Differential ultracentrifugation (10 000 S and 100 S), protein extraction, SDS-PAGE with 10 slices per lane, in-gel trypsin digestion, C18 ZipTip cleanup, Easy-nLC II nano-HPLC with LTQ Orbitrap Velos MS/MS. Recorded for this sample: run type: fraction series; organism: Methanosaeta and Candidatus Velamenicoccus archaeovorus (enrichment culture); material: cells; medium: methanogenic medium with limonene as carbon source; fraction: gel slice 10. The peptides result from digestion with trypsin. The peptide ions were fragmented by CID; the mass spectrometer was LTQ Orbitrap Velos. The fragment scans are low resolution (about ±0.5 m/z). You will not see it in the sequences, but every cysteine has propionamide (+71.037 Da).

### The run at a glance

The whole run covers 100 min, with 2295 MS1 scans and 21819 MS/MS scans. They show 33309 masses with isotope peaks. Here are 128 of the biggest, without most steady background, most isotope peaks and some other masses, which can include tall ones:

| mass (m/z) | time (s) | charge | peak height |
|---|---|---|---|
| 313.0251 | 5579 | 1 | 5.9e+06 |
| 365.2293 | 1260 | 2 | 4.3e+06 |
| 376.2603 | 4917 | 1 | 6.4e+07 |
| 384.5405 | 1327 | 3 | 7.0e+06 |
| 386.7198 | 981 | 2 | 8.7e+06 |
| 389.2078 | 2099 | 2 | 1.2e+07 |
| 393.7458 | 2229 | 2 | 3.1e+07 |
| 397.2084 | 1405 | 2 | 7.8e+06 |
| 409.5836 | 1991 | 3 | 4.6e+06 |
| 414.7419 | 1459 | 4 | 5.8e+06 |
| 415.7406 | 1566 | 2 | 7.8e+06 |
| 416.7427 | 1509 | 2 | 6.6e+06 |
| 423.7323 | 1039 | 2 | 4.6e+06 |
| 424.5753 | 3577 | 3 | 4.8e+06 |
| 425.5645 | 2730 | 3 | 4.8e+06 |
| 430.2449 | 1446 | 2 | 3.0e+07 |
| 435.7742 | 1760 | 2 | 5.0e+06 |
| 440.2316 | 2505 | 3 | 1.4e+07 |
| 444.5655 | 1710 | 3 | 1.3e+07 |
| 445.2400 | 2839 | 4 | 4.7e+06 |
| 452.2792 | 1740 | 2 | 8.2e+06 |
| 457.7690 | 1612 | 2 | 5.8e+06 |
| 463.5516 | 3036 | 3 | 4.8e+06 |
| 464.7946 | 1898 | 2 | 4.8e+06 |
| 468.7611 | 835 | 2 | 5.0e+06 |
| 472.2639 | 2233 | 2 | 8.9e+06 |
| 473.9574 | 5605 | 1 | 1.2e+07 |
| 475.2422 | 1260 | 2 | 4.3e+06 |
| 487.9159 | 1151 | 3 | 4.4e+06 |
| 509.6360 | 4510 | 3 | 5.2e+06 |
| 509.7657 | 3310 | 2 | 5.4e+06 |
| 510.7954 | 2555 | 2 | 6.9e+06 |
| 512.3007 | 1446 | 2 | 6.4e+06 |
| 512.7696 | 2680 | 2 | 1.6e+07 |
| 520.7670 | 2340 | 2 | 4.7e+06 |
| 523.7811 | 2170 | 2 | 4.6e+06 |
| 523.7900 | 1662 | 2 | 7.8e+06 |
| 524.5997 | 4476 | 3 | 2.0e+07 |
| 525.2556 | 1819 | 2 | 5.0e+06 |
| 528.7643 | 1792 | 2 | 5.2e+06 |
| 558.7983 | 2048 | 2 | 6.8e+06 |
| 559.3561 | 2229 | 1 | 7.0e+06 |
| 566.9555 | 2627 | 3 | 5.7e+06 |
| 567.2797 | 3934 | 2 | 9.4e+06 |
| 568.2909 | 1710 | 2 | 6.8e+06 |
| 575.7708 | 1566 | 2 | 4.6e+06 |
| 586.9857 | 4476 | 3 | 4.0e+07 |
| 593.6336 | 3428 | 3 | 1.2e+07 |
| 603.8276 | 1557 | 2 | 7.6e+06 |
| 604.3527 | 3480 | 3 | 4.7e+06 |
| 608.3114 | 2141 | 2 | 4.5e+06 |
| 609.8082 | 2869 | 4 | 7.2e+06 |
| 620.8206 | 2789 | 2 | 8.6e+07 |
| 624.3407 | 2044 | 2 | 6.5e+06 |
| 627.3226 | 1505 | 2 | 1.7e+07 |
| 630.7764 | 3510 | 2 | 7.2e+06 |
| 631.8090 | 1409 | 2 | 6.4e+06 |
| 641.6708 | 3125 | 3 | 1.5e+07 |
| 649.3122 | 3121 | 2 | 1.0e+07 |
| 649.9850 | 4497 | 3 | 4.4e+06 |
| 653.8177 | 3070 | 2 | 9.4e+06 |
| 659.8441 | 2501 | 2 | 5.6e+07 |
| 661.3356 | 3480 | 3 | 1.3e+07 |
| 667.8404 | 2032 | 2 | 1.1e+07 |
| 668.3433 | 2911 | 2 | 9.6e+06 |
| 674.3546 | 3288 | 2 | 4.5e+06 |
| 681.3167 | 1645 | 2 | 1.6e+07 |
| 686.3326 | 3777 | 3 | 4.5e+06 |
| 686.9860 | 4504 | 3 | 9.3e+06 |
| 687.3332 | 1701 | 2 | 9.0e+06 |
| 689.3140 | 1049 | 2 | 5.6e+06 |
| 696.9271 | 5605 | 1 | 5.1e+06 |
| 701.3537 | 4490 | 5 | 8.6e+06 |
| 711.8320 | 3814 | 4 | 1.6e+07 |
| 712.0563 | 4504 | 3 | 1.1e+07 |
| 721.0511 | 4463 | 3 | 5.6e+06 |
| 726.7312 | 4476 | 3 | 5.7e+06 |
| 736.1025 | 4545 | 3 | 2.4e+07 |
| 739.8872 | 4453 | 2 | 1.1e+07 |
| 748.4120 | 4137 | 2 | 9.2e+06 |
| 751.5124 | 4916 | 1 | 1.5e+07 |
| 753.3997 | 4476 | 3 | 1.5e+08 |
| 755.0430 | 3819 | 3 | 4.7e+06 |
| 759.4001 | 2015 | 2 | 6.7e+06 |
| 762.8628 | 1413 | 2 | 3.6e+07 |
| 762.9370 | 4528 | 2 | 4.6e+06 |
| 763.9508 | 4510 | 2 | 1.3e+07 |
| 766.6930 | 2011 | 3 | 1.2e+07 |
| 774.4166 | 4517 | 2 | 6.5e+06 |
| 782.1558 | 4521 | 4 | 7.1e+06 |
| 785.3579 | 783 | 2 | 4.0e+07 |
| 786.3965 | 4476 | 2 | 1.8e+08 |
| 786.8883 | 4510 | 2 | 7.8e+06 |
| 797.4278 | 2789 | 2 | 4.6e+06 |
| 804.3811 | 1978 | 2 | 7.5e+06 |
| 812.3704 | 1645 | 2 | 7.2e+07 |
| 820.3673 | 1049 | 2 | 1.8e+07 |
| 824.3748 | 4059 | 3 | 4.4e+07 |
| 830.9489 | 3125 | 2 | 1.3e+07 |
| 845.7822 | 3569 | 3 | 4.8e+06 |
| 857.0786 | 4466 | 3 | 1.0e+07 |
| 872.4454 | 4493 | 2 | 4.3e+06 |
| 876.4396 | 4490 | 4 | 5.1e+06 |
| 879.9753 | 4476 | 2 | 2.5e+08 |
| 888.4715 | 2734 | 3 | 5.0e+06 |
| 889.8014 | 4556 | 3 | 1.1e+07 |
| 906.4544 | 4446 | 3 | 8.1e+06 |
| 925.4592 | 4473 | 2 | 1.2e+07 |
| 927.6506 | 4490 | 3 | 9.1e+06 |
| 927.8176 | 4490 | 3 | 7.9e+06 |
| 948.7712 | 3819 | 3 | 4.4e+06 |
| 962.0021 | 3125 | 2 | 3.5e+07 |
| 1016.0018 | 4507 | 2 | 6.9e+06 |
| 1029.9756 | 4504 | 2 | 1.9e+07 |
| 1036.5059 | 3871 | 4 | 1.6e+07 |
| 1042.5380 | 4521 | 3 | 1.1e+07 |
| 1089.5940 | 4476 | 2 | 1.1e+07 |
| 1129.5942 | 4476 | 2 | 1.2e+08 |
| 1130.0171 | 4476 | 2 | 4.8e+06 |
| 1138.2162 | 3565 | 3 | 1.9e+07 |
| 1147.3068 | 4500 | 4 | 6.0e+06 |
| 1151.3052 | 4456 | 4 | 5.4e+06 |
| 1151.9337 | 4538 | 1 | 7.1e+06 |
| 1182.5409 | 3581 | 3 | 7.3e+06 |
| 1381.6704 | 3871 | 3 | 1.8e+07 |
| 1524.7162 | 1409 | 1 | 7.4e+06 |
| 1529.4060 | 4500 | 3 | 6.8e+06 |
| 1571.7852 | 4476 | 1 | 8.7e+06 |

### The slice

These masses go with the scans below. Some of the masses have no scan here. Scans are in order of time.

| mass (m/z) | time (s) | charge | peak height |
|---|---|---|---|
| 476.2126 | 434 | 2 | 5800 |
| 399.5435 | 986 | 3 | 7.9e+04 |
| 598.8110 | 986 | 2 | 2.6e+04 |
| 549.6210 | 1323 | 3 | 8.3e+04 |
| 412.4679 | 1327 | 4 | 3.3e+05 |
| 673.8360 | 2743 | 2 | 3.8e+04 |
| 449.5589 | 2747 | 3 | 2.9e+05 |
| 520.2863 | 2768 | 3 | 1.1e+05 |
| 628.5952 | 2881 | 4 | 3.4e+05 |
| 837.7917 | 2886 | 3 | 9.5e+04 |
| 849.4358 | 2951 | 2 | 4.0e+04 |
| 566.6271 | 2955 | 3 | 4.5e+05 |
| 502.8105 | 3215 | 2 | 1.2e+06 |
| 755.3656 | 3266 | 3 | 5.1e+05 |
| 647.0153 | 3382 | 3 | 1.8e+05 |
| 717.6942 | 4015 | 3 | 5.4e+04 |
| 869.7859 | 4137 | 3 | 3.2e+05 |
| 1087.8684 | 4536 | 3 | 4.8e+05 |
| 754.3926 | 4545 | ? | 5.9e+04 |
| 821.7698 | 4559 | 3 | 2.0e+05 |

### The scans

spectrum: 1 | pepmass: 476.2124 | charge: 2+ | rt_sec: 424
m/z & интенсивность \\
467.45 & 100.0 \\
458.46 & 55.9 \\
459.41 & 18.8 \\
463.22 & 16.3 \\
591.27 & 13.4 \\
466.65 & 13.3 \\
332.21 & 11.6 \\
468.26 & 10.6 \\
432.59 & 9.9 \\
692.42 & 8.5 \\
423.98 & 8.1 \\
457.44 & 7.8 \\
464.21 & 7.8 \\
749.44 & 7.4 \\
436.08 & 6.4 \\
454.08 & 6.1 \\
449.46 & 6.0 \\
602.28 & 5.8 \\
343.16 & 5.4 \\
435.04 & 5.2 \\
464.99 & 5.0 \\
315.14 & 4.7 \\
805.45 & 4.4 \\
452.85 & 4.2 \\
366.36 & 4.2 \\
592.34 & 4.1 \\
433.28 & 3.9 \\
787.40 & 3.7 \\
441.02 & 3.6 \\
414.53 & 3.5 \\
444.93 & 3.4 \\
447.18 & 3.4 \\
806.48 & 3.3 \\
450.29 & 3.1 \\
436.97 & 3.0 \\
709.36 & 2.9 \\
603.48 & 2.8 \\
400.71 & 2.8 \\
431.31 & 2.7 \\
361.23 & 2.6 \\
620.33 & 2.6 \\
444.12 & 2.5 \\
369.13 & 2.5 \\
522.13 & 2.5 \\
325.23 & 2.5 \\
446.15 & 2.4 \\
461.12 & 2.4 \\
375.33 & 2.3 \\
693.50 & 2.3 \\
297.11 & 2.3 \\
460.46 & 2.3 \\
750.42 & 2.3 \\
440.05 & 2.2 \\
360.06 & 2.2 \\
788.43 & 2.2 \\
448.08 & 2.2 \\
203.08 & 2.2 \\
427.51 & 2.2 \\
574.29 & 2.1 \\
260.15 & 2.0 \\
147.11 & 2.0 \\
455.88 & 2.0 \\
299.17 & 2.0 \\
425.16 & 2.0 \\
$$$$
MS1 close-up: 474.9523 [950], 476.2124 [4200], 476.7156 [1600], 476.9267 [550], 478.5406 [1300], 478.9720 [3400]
Match: SDGTQMGQK, probability 99%
Annotated peaks: 147.11 [y1], 203.08 [b2], 260.15 [b3], 332.21 [y3], 343.16 [b4-H2O], 361.23 [b4], 423.98 [y8-H2O++], 432.59 [y8++], 463.22 [y4], 467.45 [prec-H2O++], 574.29 [y5-NH3], 591.27 [y5], 592.34 [y5 isotope], 602.28 [b6-H2O], 603.48 [b6-H2O isotope], 620.33 [b6], 692.42 [y6], 693.50 [y6 isotope], 749.44 [y7], 750.42 [y7 isotope], 787.40 [b8-H2O], 788.43 [b8-H2O isotope], 805.45 [b8]

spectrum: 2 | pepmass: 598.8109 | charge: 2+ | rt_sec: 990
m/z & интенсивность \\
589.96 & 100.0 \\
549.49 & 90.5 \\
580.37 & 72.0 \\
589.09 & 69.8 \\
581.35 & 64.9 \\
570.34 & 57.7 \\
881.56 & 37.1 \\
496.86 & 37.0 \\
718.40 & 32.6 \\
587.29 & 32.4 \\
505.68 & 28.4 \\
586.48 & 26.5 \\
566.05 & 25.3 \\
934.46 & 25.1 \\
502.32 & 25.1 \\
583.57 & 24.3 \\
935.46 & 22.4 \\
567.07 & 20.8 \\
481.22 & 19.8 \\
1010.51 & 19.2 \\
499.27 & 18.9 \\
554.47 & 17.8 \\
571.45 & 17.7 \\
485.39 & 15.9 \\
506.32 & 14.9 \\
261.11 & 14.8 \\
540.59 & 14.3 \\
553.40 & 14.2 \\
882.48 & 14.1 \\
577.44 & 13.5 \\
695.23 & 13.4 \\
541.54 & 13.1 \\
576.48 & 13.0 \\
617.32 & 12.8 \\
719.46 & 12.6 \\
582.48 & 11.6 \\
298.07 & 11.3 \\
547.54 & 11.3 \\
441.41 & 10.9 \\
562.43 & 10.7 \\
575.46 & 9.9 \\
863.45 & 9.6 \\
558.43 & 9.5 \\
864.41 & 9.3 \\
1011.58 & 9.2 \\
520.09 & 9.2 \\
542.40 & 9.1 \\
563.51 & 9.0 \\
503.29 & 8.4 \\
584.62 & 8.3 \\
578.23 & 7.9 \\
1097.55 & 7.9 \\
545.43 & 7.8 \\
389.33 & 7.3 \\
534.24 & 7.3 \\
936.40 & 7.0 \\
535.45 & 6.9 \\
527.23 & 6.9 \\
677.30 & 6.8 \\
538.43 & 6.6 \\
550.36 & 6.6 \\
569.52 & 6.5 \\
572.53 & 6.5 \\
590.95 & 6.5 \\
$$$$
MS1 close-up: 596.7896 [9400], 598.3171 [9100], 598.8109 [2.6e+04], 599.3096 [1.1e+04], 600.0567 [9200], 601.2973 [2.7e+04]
Match: VSEYTDIKNK, probability 99%
Annotated peaks: 261.11 [y2], 298.07 [b3-H2O], 389.33 [y3], 441.41 [y7++], 496.86 [y8-H2O++], 502.32 [y4], 503.29 [y4 isotope], 549.49 [y9++], 580.37 [b5], 589.96 [prec-H2O++], 617.32 [y5], 677.30 [b6-H2O], 695.23 [b6], 718.40 [y6], 719.46 [y6 isotope], 863.45 [y7-H2O], 881.56 [y7], 882.48 [y7 isotope], 1010.51 [y8], 1011.58 [y8 isotope], 1097.55 [y9]

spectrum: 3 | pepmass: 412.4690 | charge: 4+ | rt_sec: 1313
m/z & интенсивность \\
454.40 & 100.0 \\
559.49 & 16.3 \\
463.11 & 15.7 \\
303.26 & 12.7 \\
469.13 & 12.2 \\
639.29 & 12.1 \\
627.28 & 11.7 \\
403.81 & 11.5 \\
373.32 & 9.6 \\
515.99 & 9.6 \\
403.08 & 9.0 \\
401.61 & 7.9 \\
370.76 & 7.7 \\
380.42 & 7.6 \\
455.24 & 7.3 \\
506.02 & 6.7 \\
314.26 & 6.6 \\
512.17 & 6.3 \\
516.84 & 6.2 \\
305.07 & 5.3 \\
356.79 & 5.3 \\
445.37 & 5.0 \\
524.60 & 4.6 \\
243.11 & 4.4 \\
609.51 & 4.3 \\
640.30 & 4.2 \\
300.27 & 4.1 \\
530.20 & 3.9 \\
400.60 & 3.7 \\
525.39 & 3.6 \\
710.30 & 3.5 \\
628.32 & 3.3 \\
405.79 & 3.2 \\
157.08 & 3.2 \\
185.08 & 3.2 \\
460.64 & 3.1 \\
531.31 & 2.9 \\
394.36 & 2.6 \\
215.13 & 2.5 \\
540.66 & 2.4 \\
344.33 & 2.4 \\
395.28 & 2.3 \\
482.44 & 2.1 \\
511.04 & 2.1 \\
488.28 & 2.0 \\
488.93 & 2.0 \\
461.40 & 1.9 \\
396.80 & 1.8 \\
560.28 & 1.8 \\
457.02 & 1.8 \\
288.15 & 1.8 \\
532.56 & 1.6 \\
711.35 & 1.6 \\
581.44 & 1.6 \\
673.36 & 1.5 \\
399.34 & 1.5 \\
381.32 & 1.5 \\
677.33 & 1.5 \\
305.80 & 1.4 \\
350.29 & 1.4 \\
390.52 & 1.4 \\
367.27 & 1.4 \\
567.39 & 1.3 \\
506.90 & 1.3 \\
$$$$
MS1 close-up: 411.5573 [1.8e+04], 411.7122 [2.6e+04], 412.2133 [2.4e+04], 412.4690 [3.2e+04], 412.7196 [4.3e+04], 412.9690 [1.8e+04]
Match: IEDATPIPHDGTKPR, probability 99%
Annotated peaks: 243.11 [b2], 303.26 [y8+++], 373.32 [y10+++], 405.79 [y7++], 454.40 [y8++], 463.11 [y13-H2O+++], 469.13 [y13+++], 530.20 [b5], 559.49 [y10++], 627.28 [b6], 628.32 [b6 isotope]

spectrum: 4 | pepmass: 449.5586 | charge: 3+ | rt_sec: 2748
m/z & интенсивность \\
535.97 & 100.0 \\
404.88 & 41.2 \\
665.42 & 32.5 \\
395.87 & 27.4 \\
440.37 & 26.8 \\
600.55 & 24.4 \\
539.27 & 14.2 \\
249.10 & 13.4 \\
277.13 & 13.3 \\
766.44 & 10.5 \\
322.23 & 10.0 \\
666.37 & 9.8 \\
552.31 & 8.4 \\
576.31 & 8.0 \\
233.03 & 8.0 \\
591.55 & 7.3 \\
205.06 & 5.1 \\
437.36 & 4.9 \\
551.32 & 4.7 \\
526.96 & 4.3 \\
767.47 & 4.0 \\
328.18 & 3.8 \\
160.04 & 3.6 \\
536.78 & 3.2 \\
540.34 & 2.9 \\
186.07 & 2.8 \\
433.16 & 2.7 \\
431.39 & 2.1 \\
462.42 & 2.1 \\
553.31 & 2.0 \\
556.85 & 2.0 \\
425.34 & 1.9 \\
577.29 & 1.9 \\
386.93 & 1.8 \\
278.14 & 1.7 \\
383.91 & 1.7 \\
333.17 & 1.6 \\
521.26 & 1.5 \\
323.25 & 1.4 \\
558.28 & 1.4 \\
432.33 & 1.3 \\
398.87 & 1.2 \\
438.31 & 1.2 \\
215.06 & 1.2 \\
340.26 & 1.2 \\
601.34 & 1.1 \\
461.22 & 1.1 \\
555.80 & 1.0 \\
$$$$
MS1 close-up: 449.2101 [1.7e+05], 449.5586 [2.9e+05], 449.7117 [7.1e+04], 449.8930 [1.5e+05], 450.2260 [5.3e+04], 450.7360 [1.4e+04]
Match: FEFDEKTGFVK, probability 99%
Annotated peaks: 249.10 [a2], 277.13 [b2], 395.87 [y7-H2O++], 404.88 [y7++], 433.16 [y4-NH3], 440.37 [b7-H2O++], 462.42 [y8++], 526.96 [y9-H2O++], 535.97 [y9++], 539.27 [b4], 540.34 [b4 isotope], 600.55 [y10++]

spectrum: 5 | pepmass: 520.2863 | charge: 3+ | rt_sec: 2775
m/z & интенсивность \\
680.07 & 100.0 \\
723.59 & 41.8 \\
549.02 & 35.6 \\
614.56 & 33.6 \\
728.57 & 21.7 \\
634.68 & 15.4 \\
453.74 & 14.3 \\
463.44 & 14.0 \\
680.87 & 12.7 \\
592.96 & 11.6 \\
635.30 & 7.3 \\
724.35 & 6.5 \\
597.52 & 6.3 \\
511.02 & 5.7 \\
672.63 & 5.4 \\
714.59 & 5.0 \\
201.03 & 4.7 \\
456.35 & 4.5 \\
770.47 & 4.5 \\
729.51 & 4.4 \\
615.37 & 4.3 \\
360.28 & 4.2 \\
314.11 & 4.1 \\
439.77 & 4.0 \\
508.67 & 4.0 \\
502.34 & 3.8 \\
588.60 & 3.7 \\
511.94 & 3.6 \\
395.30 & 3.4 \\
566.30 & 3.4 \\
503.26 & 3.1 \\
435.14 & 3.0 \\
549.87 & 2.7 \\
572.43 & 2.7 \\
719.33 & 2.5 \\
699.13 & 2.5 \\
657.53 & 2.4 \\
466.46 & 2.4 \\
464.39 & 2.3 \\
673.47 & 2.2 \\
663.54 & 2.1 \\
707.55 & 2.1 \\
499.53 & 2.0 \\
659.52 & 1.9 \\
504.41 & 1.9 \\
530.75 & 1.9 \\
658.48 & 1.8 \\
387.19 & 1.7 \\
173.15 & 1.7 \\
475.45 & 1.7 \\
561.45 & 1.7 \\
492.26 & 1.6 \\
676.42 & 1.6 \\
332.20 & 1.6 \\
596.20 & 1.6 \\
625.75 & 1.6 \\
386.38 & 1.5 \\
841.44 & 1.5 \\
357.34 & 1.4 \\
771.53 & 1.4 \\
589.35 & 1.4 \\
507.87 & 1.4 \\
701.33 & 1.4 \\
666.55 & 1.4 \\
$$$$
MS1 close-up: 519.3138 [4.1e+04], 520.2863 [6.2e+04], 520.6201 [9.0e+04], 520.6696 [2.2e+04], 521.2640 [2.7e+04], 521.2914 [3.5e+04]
Match: LSMMGLRPGEQLVK, probability 99%
Annotated peaks: 201.03 [b2], 395.30 [b7++], 453.74 [y12+++], 463.44 [b9-H2O++ or b4], 549.02 [y10++], 614.56 [y11++], 657.53 [b12++], 680.07 [y12++], 723.59 [y13++], 770.47 [y7], 771.53 [y7 isotope]

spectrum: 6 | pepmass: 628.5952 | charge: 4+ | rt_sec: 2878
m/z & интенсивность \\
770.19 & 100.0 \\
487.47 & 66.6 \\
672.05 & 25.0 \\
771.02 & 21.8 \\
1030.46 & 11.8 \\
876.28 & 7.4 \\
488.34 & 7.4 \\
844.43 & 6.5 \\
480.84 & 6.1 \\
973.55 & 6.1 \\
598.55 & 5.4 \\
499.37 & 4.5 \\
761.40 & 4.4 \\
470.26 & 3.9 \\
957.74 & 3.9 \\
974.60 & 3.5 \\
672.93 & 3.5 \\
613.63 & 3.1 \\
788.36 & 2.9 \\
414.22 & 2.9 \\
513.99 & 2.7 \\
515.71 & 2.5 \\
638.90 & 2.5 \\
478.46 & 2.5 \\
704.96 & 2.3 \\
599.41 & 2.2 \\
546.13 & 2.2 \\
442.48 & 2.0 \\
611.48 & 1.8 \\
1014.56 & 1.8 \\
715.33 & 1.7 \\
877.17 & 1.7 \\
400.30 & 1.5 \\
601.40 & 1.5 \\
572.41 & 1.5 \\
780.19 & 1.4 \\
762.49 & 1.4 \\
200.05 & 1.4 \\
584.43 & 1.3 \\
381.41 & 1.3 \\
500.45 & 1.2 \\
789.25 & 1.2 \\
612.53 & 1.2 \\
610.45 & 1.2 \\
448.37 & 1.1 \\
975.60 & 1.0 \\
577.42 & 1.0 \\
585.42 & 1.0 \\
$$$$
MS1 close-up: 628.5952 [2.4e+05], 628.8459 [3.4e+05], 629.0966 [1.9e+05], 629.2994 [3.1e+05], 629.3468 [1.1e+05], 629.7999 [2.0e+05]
Match: FLEKGEGRPAVSAPVPDYVVPGVK, probability 99%
Annotated peaks: 487.47 [y9++], 499.37 [y5], 500.45 [y5 isotope], 598.55 [y6], 599.41 [y6 isotope], 672.05 [b13++], 770.19 [b15++], 957.74 [b18++], 973.55 [y9], 974.60 [y9 isotope]

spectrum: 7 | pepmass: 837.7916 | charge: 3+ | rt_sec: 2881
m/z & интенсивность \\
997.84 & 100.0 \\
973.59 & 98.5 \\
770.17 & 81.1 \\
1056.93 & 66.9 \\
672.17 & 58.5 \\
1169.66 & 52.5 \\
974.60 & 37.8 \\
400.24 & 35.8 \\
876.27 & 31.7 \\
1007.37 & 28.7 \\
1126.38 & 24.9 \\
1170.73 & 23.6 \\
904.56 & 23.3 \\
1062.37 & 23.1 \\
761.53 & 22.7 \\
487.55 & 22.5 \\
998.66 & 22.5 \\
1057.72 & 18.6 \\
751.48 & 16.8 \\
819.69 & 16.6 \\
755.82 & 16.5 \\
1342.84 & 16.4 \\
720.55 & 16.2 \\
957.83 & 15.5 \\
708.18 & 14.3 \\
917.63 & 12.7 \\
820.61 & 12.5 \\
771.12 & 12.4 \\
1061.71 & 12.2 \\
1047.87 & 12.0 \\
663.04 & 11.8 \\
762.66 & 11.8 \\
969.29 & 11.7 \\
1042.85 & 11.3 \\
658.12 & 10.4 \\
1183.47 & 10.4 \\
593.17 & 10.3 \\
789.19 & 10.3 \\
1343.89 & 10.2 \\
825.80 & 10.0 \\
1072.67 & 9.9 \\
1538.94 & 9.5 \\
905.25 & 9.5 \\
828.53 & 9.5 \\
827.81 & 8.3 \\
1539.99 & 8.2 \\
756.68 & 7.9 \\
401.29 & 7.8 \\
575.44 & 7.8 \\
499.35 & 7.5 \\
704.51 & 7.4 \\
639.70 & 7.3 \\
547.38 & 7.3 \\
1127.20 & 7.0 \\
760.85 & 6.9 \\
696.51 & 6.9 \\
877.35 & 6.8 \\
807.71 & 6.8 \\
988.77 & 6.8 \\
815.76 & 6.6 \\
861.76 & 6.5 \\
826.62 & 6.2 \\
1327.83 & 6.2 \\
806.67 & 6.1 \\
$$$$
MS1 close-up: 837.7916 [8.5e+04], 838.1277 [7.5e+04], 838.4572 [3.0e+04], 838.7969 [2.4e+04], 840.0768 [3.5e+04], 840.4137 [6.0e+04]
The same neutral mass as scan 6, in a different charge state and at about the same time. Shared peaks include that scan's b13++, b15++, b18++, y5, y9 and y9++.
Match: FLEKGEGRPAVSAPVPDYVVPGVK, probability 99%
Annotated peaks: 400.24 [y4], 401.29 [y4 isotope], 487.55 [y9++], 499.35 [y5], 547.38 [a5], 575.44 [b5], 593.17 [b11++], 663.04 [b13-H2O++], 672.17 [b13++], 704.51 [b6], 708.18 [y21+++], 720.55 [b14++], 751.48 [y22+++], 761.53 [y7 or b7], 770.17 [b15++], 876.27 [y17++ or b17++], 904.56 [y18++], 917.63 [b8], 957.83 [b18++], 969.29 [y19++], 973.59 [y9], 974.60 [y9 isotope], 988.77 [y20-H2O++], 997.84 [y20++], 1007.37 [b19++], 1047.87 [b20-H2O++], 1056.93 [b20++], 1061.71 [y21++], 1072.67 [y10], 1126.38 [y22++], 1169.66 [y11], 1170.73 [y11 isotope], 1183.47 [b23++], 1327.83 [y13], 1342.84 [b13], 1343.89 [b13 isotope], 1538.94 [b15], 1539.99 [b15 isotope]

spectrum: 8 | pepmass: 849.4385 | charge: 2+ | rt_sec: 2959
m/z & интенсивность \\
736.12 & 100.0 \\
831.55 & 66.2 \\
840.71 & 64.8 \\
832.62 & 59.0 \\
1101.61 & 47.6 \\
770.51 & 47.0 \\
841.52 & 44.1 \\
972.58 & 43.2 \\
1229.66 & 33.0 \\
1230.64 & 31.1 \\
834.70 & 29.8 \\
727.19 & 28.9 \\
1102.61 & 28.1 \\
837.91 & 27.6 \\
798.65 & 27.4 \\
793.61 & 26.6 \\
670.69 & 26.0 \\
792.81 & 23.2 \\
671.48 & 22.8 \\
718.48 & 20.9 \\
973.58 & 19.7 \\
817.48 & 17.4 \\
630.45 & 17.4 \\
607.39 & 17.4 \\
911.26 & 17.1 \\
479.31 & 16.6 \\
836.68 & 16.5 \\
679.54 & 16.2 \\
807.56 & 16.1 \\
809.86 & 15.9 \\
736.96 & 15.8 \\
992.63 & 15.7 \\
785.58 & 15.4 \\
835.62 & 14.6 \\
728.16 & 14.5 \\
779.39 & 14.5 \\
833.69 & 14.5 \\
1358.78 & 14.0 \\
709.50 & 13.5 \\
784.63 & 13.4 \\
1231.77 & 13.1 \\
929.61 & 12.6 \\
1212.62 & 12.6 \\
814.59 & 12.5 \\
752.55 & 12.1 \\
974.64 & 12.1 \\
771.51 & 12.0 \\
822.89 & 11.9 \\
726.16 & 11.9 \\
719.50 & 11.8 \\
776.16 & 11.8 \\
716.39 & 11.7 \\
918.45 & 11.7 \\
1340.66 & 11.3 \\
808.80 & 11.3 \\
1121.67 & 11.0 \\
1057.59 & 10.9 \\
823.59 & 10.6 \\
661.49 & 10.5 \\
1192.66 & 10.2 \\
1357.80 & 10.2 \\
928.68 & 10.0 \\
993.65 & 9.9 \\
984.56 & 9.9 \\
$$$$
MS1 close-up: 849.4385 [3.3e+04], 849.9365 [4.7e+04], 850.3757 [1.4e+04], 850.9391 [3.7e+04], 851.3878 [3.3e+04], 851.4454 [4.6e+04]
Match: LNLQQEMAYQFGKK, probability 99%
Annotated peaks: 479.31 [y4], 607.39 [y5], 679.54 [y11++], 709.50 [b6-NH3], 736.12 [y12++], 752.55 [y6-H2O], 770.51 [y6], 771.51 [y6 isotope], 840.71 [prec-H2O++], 841.52 [y7], 972.58 [y8], 973.58 [y8 isotope], 1101.61 [y9], 1102.61 [y9 isotope], 1212.62 [y10-NH3], 1229.66 [y10], 1230.64 [y10 isotope], 1340.66 [y11-NH3], 1357.80 [y11]

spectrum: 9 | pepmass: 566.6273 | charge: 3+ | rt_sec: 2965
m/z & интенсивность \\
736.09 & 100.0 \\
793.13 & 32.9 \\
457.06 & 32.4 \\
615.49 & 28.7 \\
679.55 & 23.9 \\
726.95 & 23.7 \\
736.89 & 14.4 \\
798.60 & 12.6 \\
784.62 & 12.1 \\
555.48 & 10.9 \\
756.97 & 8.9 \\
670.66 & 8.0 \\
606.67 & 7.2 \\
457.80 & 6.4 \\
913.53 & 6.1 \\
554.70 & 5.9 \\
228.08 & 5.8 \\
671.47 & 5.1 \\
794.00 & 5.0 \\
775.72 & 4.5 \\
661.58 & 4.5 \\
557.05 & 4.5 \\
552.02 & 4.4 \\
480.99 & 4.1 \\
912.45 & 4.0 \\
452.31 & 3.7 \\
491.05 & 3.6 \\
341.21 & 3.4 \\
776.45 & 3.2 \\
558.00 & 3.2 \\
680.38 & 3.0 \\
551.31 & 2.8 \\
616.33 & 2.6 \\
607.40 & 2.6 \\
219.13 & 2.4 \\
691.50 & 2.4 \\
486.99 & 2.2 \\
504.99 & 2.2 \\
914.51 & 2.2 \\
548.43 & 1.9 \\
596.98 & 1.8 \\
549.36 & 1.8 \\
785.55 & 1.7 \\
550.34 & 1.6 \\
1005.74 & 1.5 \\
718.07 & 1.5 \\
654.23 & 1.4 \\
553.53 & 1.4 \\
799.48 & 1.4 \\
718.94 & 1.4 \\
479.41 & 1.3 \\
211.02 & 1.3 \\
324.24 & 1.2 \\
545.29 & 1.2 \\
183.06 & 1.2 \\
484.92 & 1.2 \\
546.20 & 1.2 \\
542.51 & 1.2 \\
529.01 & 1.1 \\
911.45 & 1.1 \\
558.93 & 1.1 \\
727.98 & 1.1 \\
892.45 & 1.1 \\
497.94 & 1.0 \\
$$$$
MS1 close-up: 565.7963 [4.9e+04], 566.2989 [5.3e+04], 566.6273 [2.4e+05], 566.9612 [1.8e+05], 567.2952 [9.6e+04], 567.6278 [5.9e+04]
The same neutral mass as scan 8, in a different charge state and at about the same time. Shared peaks include that scan's y5, y11++ and y12++.
Match: LNLQQEMAYQFGKK, probability 99%
Annotated peaks: 228.08 [b2], 341.21 [b3], 452.31 [b4-NH3], 486.99 [y8++], 551.31 [y9++], 607.40 [y5], 615.49 [y10++], 679.55 [y11++], 726.95 [y12-H2O++], 736.09 [y12++], 776.45 [b13++], 793.13 [y13++]

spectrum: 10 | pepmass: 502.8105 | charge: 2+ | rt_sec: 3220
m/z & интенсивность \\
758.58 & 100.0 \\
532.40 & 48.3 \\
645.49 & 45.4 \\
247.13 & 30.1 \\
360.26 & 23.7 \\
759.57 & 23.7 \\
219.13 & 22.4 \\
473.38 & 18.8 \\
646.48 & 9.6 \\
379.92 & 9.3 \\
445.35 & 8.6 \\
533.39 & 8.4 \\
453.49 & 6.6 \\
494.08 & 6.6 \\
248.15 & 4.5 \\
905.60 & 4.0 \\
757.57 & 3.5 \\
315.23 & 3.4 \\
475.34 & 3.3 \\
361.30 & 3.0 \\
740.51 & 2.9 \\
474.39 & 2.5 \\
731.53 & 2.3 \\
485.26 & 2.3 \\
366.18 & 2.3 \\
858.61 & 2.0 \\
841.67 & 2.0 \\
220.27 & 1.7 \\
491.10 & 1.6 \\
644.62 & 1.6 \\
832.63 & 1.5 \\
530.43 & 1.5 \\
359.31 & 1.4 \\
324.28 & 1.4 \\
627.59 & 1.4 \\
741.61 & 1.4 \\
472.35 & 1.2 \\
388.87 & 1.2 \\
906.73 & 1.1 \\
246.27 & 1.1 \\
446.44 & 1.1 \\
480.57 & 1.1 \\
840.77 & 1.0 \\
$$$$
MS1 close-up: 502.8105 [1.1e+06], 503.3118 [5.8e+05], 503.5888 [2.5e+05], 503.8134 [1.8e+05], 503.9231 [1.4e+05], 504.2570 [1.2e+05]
Match: VFLIGNLTK, probability 99%
Annotated peaks: 219.13 [a2], 247.13 [b2], 360.26 [b3], 361.30 [y3], 379.92 [y7++], 445.35 [a4], 453.49 [y8++], 473.38 [b4], 474.39 [b4 isotope], 475.34 [y4], 494.08 [prec-H2O++], 530.43 [b5], 532.40 [y5], 533.39 [y5 isotope], 645.49 [y6], 646.48 [y6 isotope], 757.57 [b7], 758.58 [y7], 759.57 [y7 isotope], 858.61 [b8], 905.60 [y8], 906.73 [y8 isotope]

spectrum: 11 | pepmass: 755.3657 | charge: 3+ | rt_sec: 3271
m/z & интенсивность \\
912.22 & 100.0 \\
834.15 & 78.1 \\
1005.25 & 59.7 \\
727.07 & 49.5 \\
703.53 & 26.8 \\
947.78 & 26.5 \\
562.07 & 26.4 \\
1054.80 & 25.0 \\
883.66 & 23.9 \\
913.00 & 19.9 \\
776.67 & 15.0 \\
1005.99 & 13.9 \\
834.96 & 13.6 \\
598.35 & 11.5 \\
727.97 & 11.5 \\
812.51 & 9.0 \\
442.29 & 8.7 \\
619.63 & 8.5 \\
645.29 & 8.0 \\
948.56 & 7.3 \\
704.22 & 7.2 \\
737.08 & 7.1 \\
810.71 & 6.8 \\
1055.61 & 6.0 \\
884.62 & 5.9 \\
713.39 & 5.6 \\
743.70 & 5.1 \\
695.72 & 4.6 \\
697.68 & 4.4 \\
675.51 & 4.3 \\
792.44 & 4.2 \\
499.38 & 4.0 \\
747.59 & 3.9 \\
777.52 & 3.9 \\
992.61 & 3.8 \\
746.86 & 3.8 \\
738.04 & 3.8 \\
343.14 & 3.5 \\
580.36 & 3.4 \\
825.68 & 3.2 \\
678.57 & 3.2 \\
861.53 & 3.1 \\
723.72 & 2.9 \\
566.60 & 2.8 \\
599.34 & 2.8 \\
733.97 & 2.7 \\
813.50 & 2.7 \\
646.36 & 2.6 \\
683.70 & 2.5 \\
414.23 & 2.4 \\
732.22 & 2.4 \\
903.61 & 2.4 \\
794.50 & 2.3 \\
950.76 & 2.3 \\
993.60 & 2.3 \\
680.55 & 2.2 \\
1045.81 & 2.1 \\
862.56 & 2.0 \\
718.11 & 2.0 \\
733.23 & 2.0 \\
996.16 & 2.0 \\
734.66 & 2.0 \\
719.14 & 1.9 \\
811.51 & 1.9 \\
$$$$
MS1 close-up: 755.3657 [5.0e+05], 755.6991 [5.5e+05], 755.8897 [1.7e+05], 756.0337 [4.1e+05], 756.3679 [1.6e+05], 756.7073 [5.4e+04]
Match: GVVDAGVDVPHSPEIFPDEER, probability 99%
Annotated peaks: 442.29 [b5], 499.38 [b6], 580.36 [b7-H2O], 598.35 [b7], 599.34 [b7 isotope], 645.29 [y5], 646.36 [y5 isotope], 678.57 [y11++], 680.55 [b14++], 703.53 [y19+++], 713.39 [b8], 727.07 [y12++], 776.67 [y13++], 792.44 [y6], 794.50 [b9-H2O], 812.51 [b9], 813.50 [b9 isotope], 834.15 [y14++], 883.66 [y15++], 912.22 [y16++], 947.78 [y17++], 1005.25 [y18++], 1054.80 [y19++]

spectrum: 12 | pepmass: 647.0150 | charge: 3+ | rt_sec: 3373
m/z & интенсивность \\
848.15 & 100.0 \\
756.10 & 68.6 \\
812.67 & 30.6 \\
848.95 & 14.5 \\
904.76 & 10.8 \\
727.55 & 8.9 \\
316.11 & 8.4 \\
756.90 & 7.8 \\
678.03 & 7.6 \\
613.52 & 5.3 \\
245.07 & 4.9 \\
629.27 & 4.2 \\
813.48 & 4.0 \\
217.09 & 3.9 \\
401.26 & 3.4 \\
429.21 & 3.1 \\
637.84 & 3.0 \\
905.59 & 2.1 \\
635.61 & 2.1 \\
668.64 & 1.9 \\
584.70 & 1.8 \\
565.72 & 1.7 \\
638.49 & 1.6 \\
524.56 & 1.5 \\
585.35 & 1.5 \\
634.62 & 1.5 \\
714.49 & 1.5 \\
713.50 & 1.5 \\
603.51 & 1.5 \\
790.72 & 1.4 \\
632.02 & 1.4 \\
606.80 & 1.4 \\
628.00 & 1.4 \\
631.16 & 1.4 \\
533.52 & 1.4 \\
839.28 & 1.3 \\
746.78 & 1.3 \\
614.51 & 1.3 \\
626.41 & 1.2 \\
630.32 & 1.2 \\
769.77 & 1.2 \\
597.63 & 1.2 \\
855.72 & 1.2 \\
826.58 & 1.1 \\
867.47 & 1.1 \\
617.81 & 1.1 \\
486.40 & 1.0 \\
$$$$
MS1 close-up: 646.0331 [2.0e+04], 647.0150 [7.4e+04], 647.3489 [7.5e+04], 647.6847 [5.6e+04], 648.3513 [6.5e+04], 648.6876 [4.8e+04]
Match: MLAIGVEGGVADIGLHASTK, probability 99%
Annotated peaks: 217.09 [a2], 245.07 [b2], 316.11 [b3], 401.26 [a4], 429.21 [b4], 613.52 [y13++], 678.03 [y14++], 727.55 [y15++], 756.10 [y16++], 812.67 [y17++], 848.15 [y18++], 904.76 [y19++]

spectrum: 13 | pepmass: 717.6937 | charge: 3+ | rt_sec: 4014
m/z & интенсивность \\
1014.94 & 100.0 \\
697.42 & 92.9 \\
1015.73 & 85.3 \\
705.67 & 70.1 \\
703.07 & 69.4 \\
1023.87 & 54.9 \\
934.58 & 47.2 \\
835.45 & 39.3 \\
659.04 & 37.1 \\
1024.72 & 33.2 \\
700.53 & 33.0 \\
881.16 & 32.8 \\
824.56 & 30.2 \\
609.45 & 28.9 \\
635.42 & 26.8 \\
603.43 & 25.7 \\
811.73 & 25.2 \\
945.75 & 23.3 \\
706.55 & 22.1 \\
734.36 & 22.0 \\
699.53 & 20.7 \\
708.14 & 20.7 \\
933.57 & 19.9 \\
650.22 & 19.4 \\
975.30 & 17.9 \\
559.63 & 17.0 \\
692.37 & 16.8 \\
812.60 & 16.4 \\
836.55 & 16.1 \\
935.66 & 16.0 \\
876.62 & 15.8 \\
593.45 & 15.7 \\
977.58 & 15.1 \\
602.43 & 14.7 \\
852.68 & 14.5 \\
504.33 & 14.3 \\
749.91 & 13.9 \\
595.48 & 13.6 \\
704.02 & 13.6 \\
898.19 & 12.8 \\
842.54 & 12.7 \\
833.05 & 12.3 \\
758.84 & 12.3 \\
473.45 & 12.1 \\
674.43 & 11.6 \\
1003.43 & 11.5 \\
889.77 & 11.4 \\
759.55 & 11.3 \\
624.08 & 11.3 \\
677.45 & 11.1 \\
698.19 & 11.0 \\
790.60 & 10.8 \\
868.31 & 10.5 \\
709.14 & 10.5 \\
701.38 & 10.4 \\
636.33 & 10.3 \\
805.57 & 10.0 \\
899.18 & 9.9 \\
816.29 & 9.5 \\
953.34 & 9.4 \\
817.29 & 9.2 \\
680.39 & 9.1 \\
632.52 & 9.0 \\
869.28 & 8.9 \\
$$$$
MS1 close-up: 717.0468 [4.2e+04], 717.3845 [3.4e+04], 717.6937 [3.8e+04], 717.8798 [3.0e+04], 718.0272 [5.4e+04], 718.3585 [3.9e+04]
Match: NKGFQVAEEDVVTVMLEDK, probability 99%
Annotated peaks: 504.33 [y4], 609.45 [b11++], 635.42 [y5], 636.33 [y5 isotope], 659.04 [b12++], 674.43 [b6], 700.53 [b13-H2O++], 734.36 [y6], 758.84 [b14++], 824.56 [b15++], 835.45 [y7], 836.55 [y7 isotope], 881.16 [b16++], 934.58 [y8], 935.66 [y8 isotope], 945.75 [b17++], 1003.43 [b9 or b18++]

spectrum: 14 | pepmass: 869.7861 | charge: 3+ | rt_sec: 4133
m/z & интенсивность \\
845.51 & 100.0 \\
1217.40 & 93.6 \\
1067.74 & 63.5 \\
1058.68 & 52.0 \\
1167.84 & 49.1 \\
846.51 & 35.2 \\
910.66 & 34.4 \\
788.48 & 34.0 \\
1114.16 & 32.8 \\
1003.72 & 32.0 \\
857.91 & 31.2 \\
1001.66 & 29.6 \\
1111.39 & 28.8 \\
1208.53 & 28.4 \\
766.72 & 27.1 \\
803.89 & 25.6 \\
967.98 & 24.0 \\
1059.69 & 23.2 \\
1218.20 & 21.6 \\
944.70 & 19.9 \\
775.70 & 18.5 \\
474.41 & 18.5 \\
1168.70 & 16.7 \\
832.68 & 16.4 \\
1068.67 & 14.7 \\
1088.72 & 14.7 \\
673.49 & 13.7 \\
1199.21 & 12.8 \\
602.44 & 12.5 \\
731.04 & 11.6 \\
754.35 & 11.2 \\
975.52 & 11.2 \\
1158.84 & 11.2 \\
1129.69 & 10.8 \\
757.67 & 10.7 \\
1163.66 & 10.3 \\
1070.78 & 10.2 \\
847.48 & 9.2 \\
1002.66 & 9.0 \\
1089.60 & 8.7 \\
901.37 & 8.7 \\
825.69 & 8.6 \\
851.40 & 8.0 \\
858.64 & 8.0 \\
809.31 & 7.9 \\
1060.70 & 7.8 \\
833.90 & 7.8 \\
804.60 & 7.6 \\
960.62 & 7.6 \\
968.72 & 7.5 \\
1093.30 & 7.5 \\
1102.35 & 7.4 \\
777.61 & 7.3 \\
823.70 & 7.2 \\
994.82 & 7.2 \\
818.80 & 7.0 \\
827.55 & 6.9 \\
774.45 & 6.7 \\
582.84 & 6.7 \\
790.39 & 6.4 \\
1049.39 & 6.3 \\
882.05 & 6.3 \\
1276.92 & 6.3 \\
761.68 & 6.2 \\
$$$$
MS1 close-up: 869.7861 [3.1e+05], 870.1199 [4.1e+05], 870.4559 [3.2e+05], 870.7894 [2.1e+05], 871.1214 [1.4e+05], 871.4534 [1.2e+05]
Match: KIYQIDDLVGMTTAGGVGDAQSLVR, probability 99%
Annotated peaks: 474.41 [y4], 602.44 [y5], 673.49 [y6], 731.04 [b13-H2O++], 766.72 [b14-H2O++], 775.70 [b14++], 788.48 [y7], 803.89 [b15++], 823.70 [b16-H2O++], 827.55 [y8-H2O], 832.68 [b16++], 845.51 [y8], 846.51 [y8 isotope], 882.05 [b17++], 910.66 [b18++], 944.70 [y9], 967.98 [b19++], 1001.66 [y10], 1002.66 [y10 isotope], 1003.72 [b20++], 1058.68 [y11], 1059.69 [y11 isotope], 1067.74 [b21++], 1070.78 [b9-H2O], 1088.72 [b9], 1089.60 [b9 isotope], 1093.30 [y22-H2O++], 1111.39 [b22++], 1129.69 [y12], 1158.84 [b23-H2O++], 1167.84 [b23++], 1217.40 [b24++]

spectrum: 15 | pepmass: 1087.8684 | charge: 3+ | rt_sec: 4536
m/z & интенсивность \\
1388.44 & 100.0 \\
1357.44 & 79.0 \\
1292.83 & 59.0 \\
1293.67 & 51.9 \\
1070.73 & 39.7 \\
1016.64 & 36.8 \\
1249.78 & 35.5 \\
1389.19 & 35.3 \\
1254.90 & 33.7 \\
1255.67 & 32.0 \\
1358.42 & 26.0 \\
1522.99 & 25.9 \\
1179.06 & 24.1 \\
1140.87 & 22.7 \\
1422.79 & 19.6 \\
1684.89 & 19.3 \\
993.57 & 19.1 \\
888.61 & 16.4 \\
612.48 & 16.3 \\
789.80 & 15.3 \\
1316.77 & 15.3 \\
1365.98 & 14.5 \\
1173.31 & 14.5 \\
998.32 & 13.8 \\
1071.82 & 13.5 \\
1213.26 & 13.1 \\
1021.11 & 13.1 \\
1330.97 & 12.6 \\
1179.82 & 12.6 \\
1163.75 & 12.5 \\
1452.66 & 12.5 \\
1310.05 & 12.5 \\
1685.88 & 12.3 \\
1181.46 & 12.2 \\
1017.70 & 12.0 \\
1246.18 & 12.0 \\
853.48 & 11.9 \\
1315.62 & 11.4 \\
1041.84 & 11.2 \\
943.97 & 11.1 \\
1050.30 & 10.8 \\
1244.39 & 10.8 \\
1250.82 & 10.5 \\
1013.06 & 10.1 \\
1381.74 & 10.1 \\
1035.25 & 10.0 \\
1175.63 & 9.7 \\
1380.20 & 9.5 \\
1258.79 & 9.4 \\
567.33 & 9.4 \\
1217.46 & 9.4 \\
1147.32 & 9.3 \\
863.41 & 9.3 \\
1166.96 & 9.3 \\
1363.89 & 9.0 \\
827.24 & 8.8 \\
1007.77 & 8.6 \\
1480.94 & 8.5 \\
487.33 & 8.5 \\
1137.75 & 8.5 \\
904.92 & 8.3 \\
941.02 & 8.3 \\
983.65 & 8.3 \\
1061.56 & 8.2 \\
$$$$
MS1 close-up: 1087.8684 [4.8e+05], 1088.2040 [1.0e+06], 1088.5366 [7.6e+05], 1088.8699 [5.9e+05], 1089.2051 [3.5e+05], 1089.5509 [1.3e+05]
Match: GDWQPPTADVNGALDFPVMSFQFEPIAIAK, probability 99%
Annotated peaks: 487.33 [b4], 567.33 [b5-NH3], 612.48 [y6], 853.48 [b8], 888.61 [y8], 941.02 [b18++], 1016.64 [y9], 1017.70 [y9 isotope], 1050.30 [b20++], 1163.75 [y10], 1181.46 [b11], 1316.77 [b24-H2O++], 1381.74 [y12], 1388.44 [y26++], 1422.79 [b14], 1452.66 [y27++], 1480.94 [y13], 1522.99 [b28++], 1684.89 [b16], 1685.88 [b16 isotope]

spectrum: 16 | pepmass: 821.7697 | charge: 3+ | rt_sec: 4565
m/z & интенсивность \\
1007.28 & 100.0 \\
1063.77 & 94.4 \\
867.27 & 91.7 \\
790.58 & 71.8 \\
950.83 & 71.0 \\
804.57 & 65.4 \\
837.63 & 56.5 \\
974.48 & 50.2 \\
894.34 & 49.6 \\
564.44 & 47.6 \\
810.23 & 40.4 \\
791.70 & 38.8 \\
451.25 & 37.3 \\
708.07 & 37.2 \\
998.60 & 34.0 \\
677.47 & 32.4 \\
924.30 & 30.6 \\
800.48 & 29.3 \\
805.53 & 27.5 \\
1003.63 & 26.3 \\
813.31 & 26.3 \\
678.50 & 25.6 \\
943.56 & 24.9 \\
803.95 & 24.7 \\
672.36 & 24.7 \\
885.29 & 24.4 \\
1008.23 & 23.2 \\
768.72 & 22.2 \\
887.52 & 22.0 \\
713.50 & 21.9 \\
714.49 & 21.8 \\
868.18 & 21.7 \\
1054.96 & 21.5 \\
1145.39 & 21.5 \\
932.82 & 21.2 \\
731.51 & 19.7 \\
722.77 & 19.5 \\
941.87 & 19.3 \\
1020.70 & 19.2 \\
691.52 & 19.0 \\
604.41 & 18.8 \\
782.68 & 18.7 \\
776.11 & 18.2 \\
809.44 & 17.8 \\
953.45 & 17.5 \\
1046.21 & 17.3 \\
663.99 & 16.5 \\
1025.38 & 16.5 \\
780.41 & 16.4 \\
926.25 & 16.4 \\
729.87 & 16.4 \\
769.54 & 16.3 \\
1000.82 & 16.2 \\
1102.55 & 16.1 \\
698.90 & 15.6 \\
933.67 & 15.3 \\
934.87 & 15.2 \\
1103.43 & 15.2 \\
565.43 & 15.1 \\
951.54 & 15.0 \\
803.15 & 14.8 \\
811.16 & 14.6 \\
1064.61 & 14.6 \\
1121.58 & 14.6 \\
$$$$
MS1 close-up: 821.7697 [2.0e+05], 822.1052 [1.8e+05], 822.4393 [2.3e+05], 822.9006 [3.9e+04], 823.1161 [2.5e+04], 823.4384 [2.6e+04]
Match: ASQTETISSDTPLENVLLLIYR, probability 90%
Annotated peaks: 451.25 [y3], 564.44 [y4], 565.43 [y4 isotope], 677.47 [y5], 790.58 [y6], 791.70 [y6 isotope], 837.63 [b16++], 867.27 [y15++], 894.34 [b17++], 950.83 [b18++], 974.48 [y17++], 1003.63 [y8], 1007.28 [b19++], 1063.77 [b20++], 1121.58 [b11], 1145.39 [b21++]

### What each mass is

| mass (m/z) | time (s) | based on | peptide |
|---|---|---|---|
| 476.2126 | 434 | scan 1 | SDGTQMGQK |
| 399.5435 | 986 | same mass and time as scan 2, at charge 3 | VSEYTDIKNK |
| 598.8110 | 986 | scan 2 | VSEYTDIKNK |
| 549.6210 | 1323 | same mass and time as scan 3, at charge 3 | IEDATPIPHDGTKPR |
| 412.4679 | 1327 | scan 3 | IEDATPIPHDGTKPR |
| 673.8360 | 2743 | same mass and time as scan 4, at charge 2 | FEFDEKTGFVK |
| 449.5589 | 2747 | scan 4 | FEFDEKTGFVK |
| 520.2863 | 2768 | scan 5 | LSMMGLRPGEQLVK |
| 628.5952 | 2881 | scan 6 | FLEKGEGRPAVSAPVPDYVVPGVK |
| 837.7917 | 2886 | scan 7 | FLEKGEGRPAVSAPVPDYVVPGVK |
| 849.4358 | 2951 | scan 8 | LNLQQEMAYQFGKK |
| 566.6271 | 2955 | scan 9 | LNLQQEMAYQFGKK |
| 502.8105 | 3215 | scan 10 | VFLIGNLTK |
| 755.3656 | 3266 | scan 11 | GVVDAGVDVPHSPEIFPDEER |
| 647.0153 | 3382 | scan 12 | MLAIGVEGGVADIGLHASTK |
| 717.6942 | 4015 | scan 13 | NKGFQVAEEDVVTVMLEDK |
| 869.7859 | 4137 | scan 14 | KIYQIDDLVGMTTAGGVGDAQSLVR |
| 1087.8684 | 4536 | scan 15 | GDWQPPTADVNGALDFPVMSFQFEPIAIAK |
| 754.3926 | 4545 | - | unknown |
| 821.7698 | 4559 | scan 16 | ASQTETISSDTPLENVLLLIYR |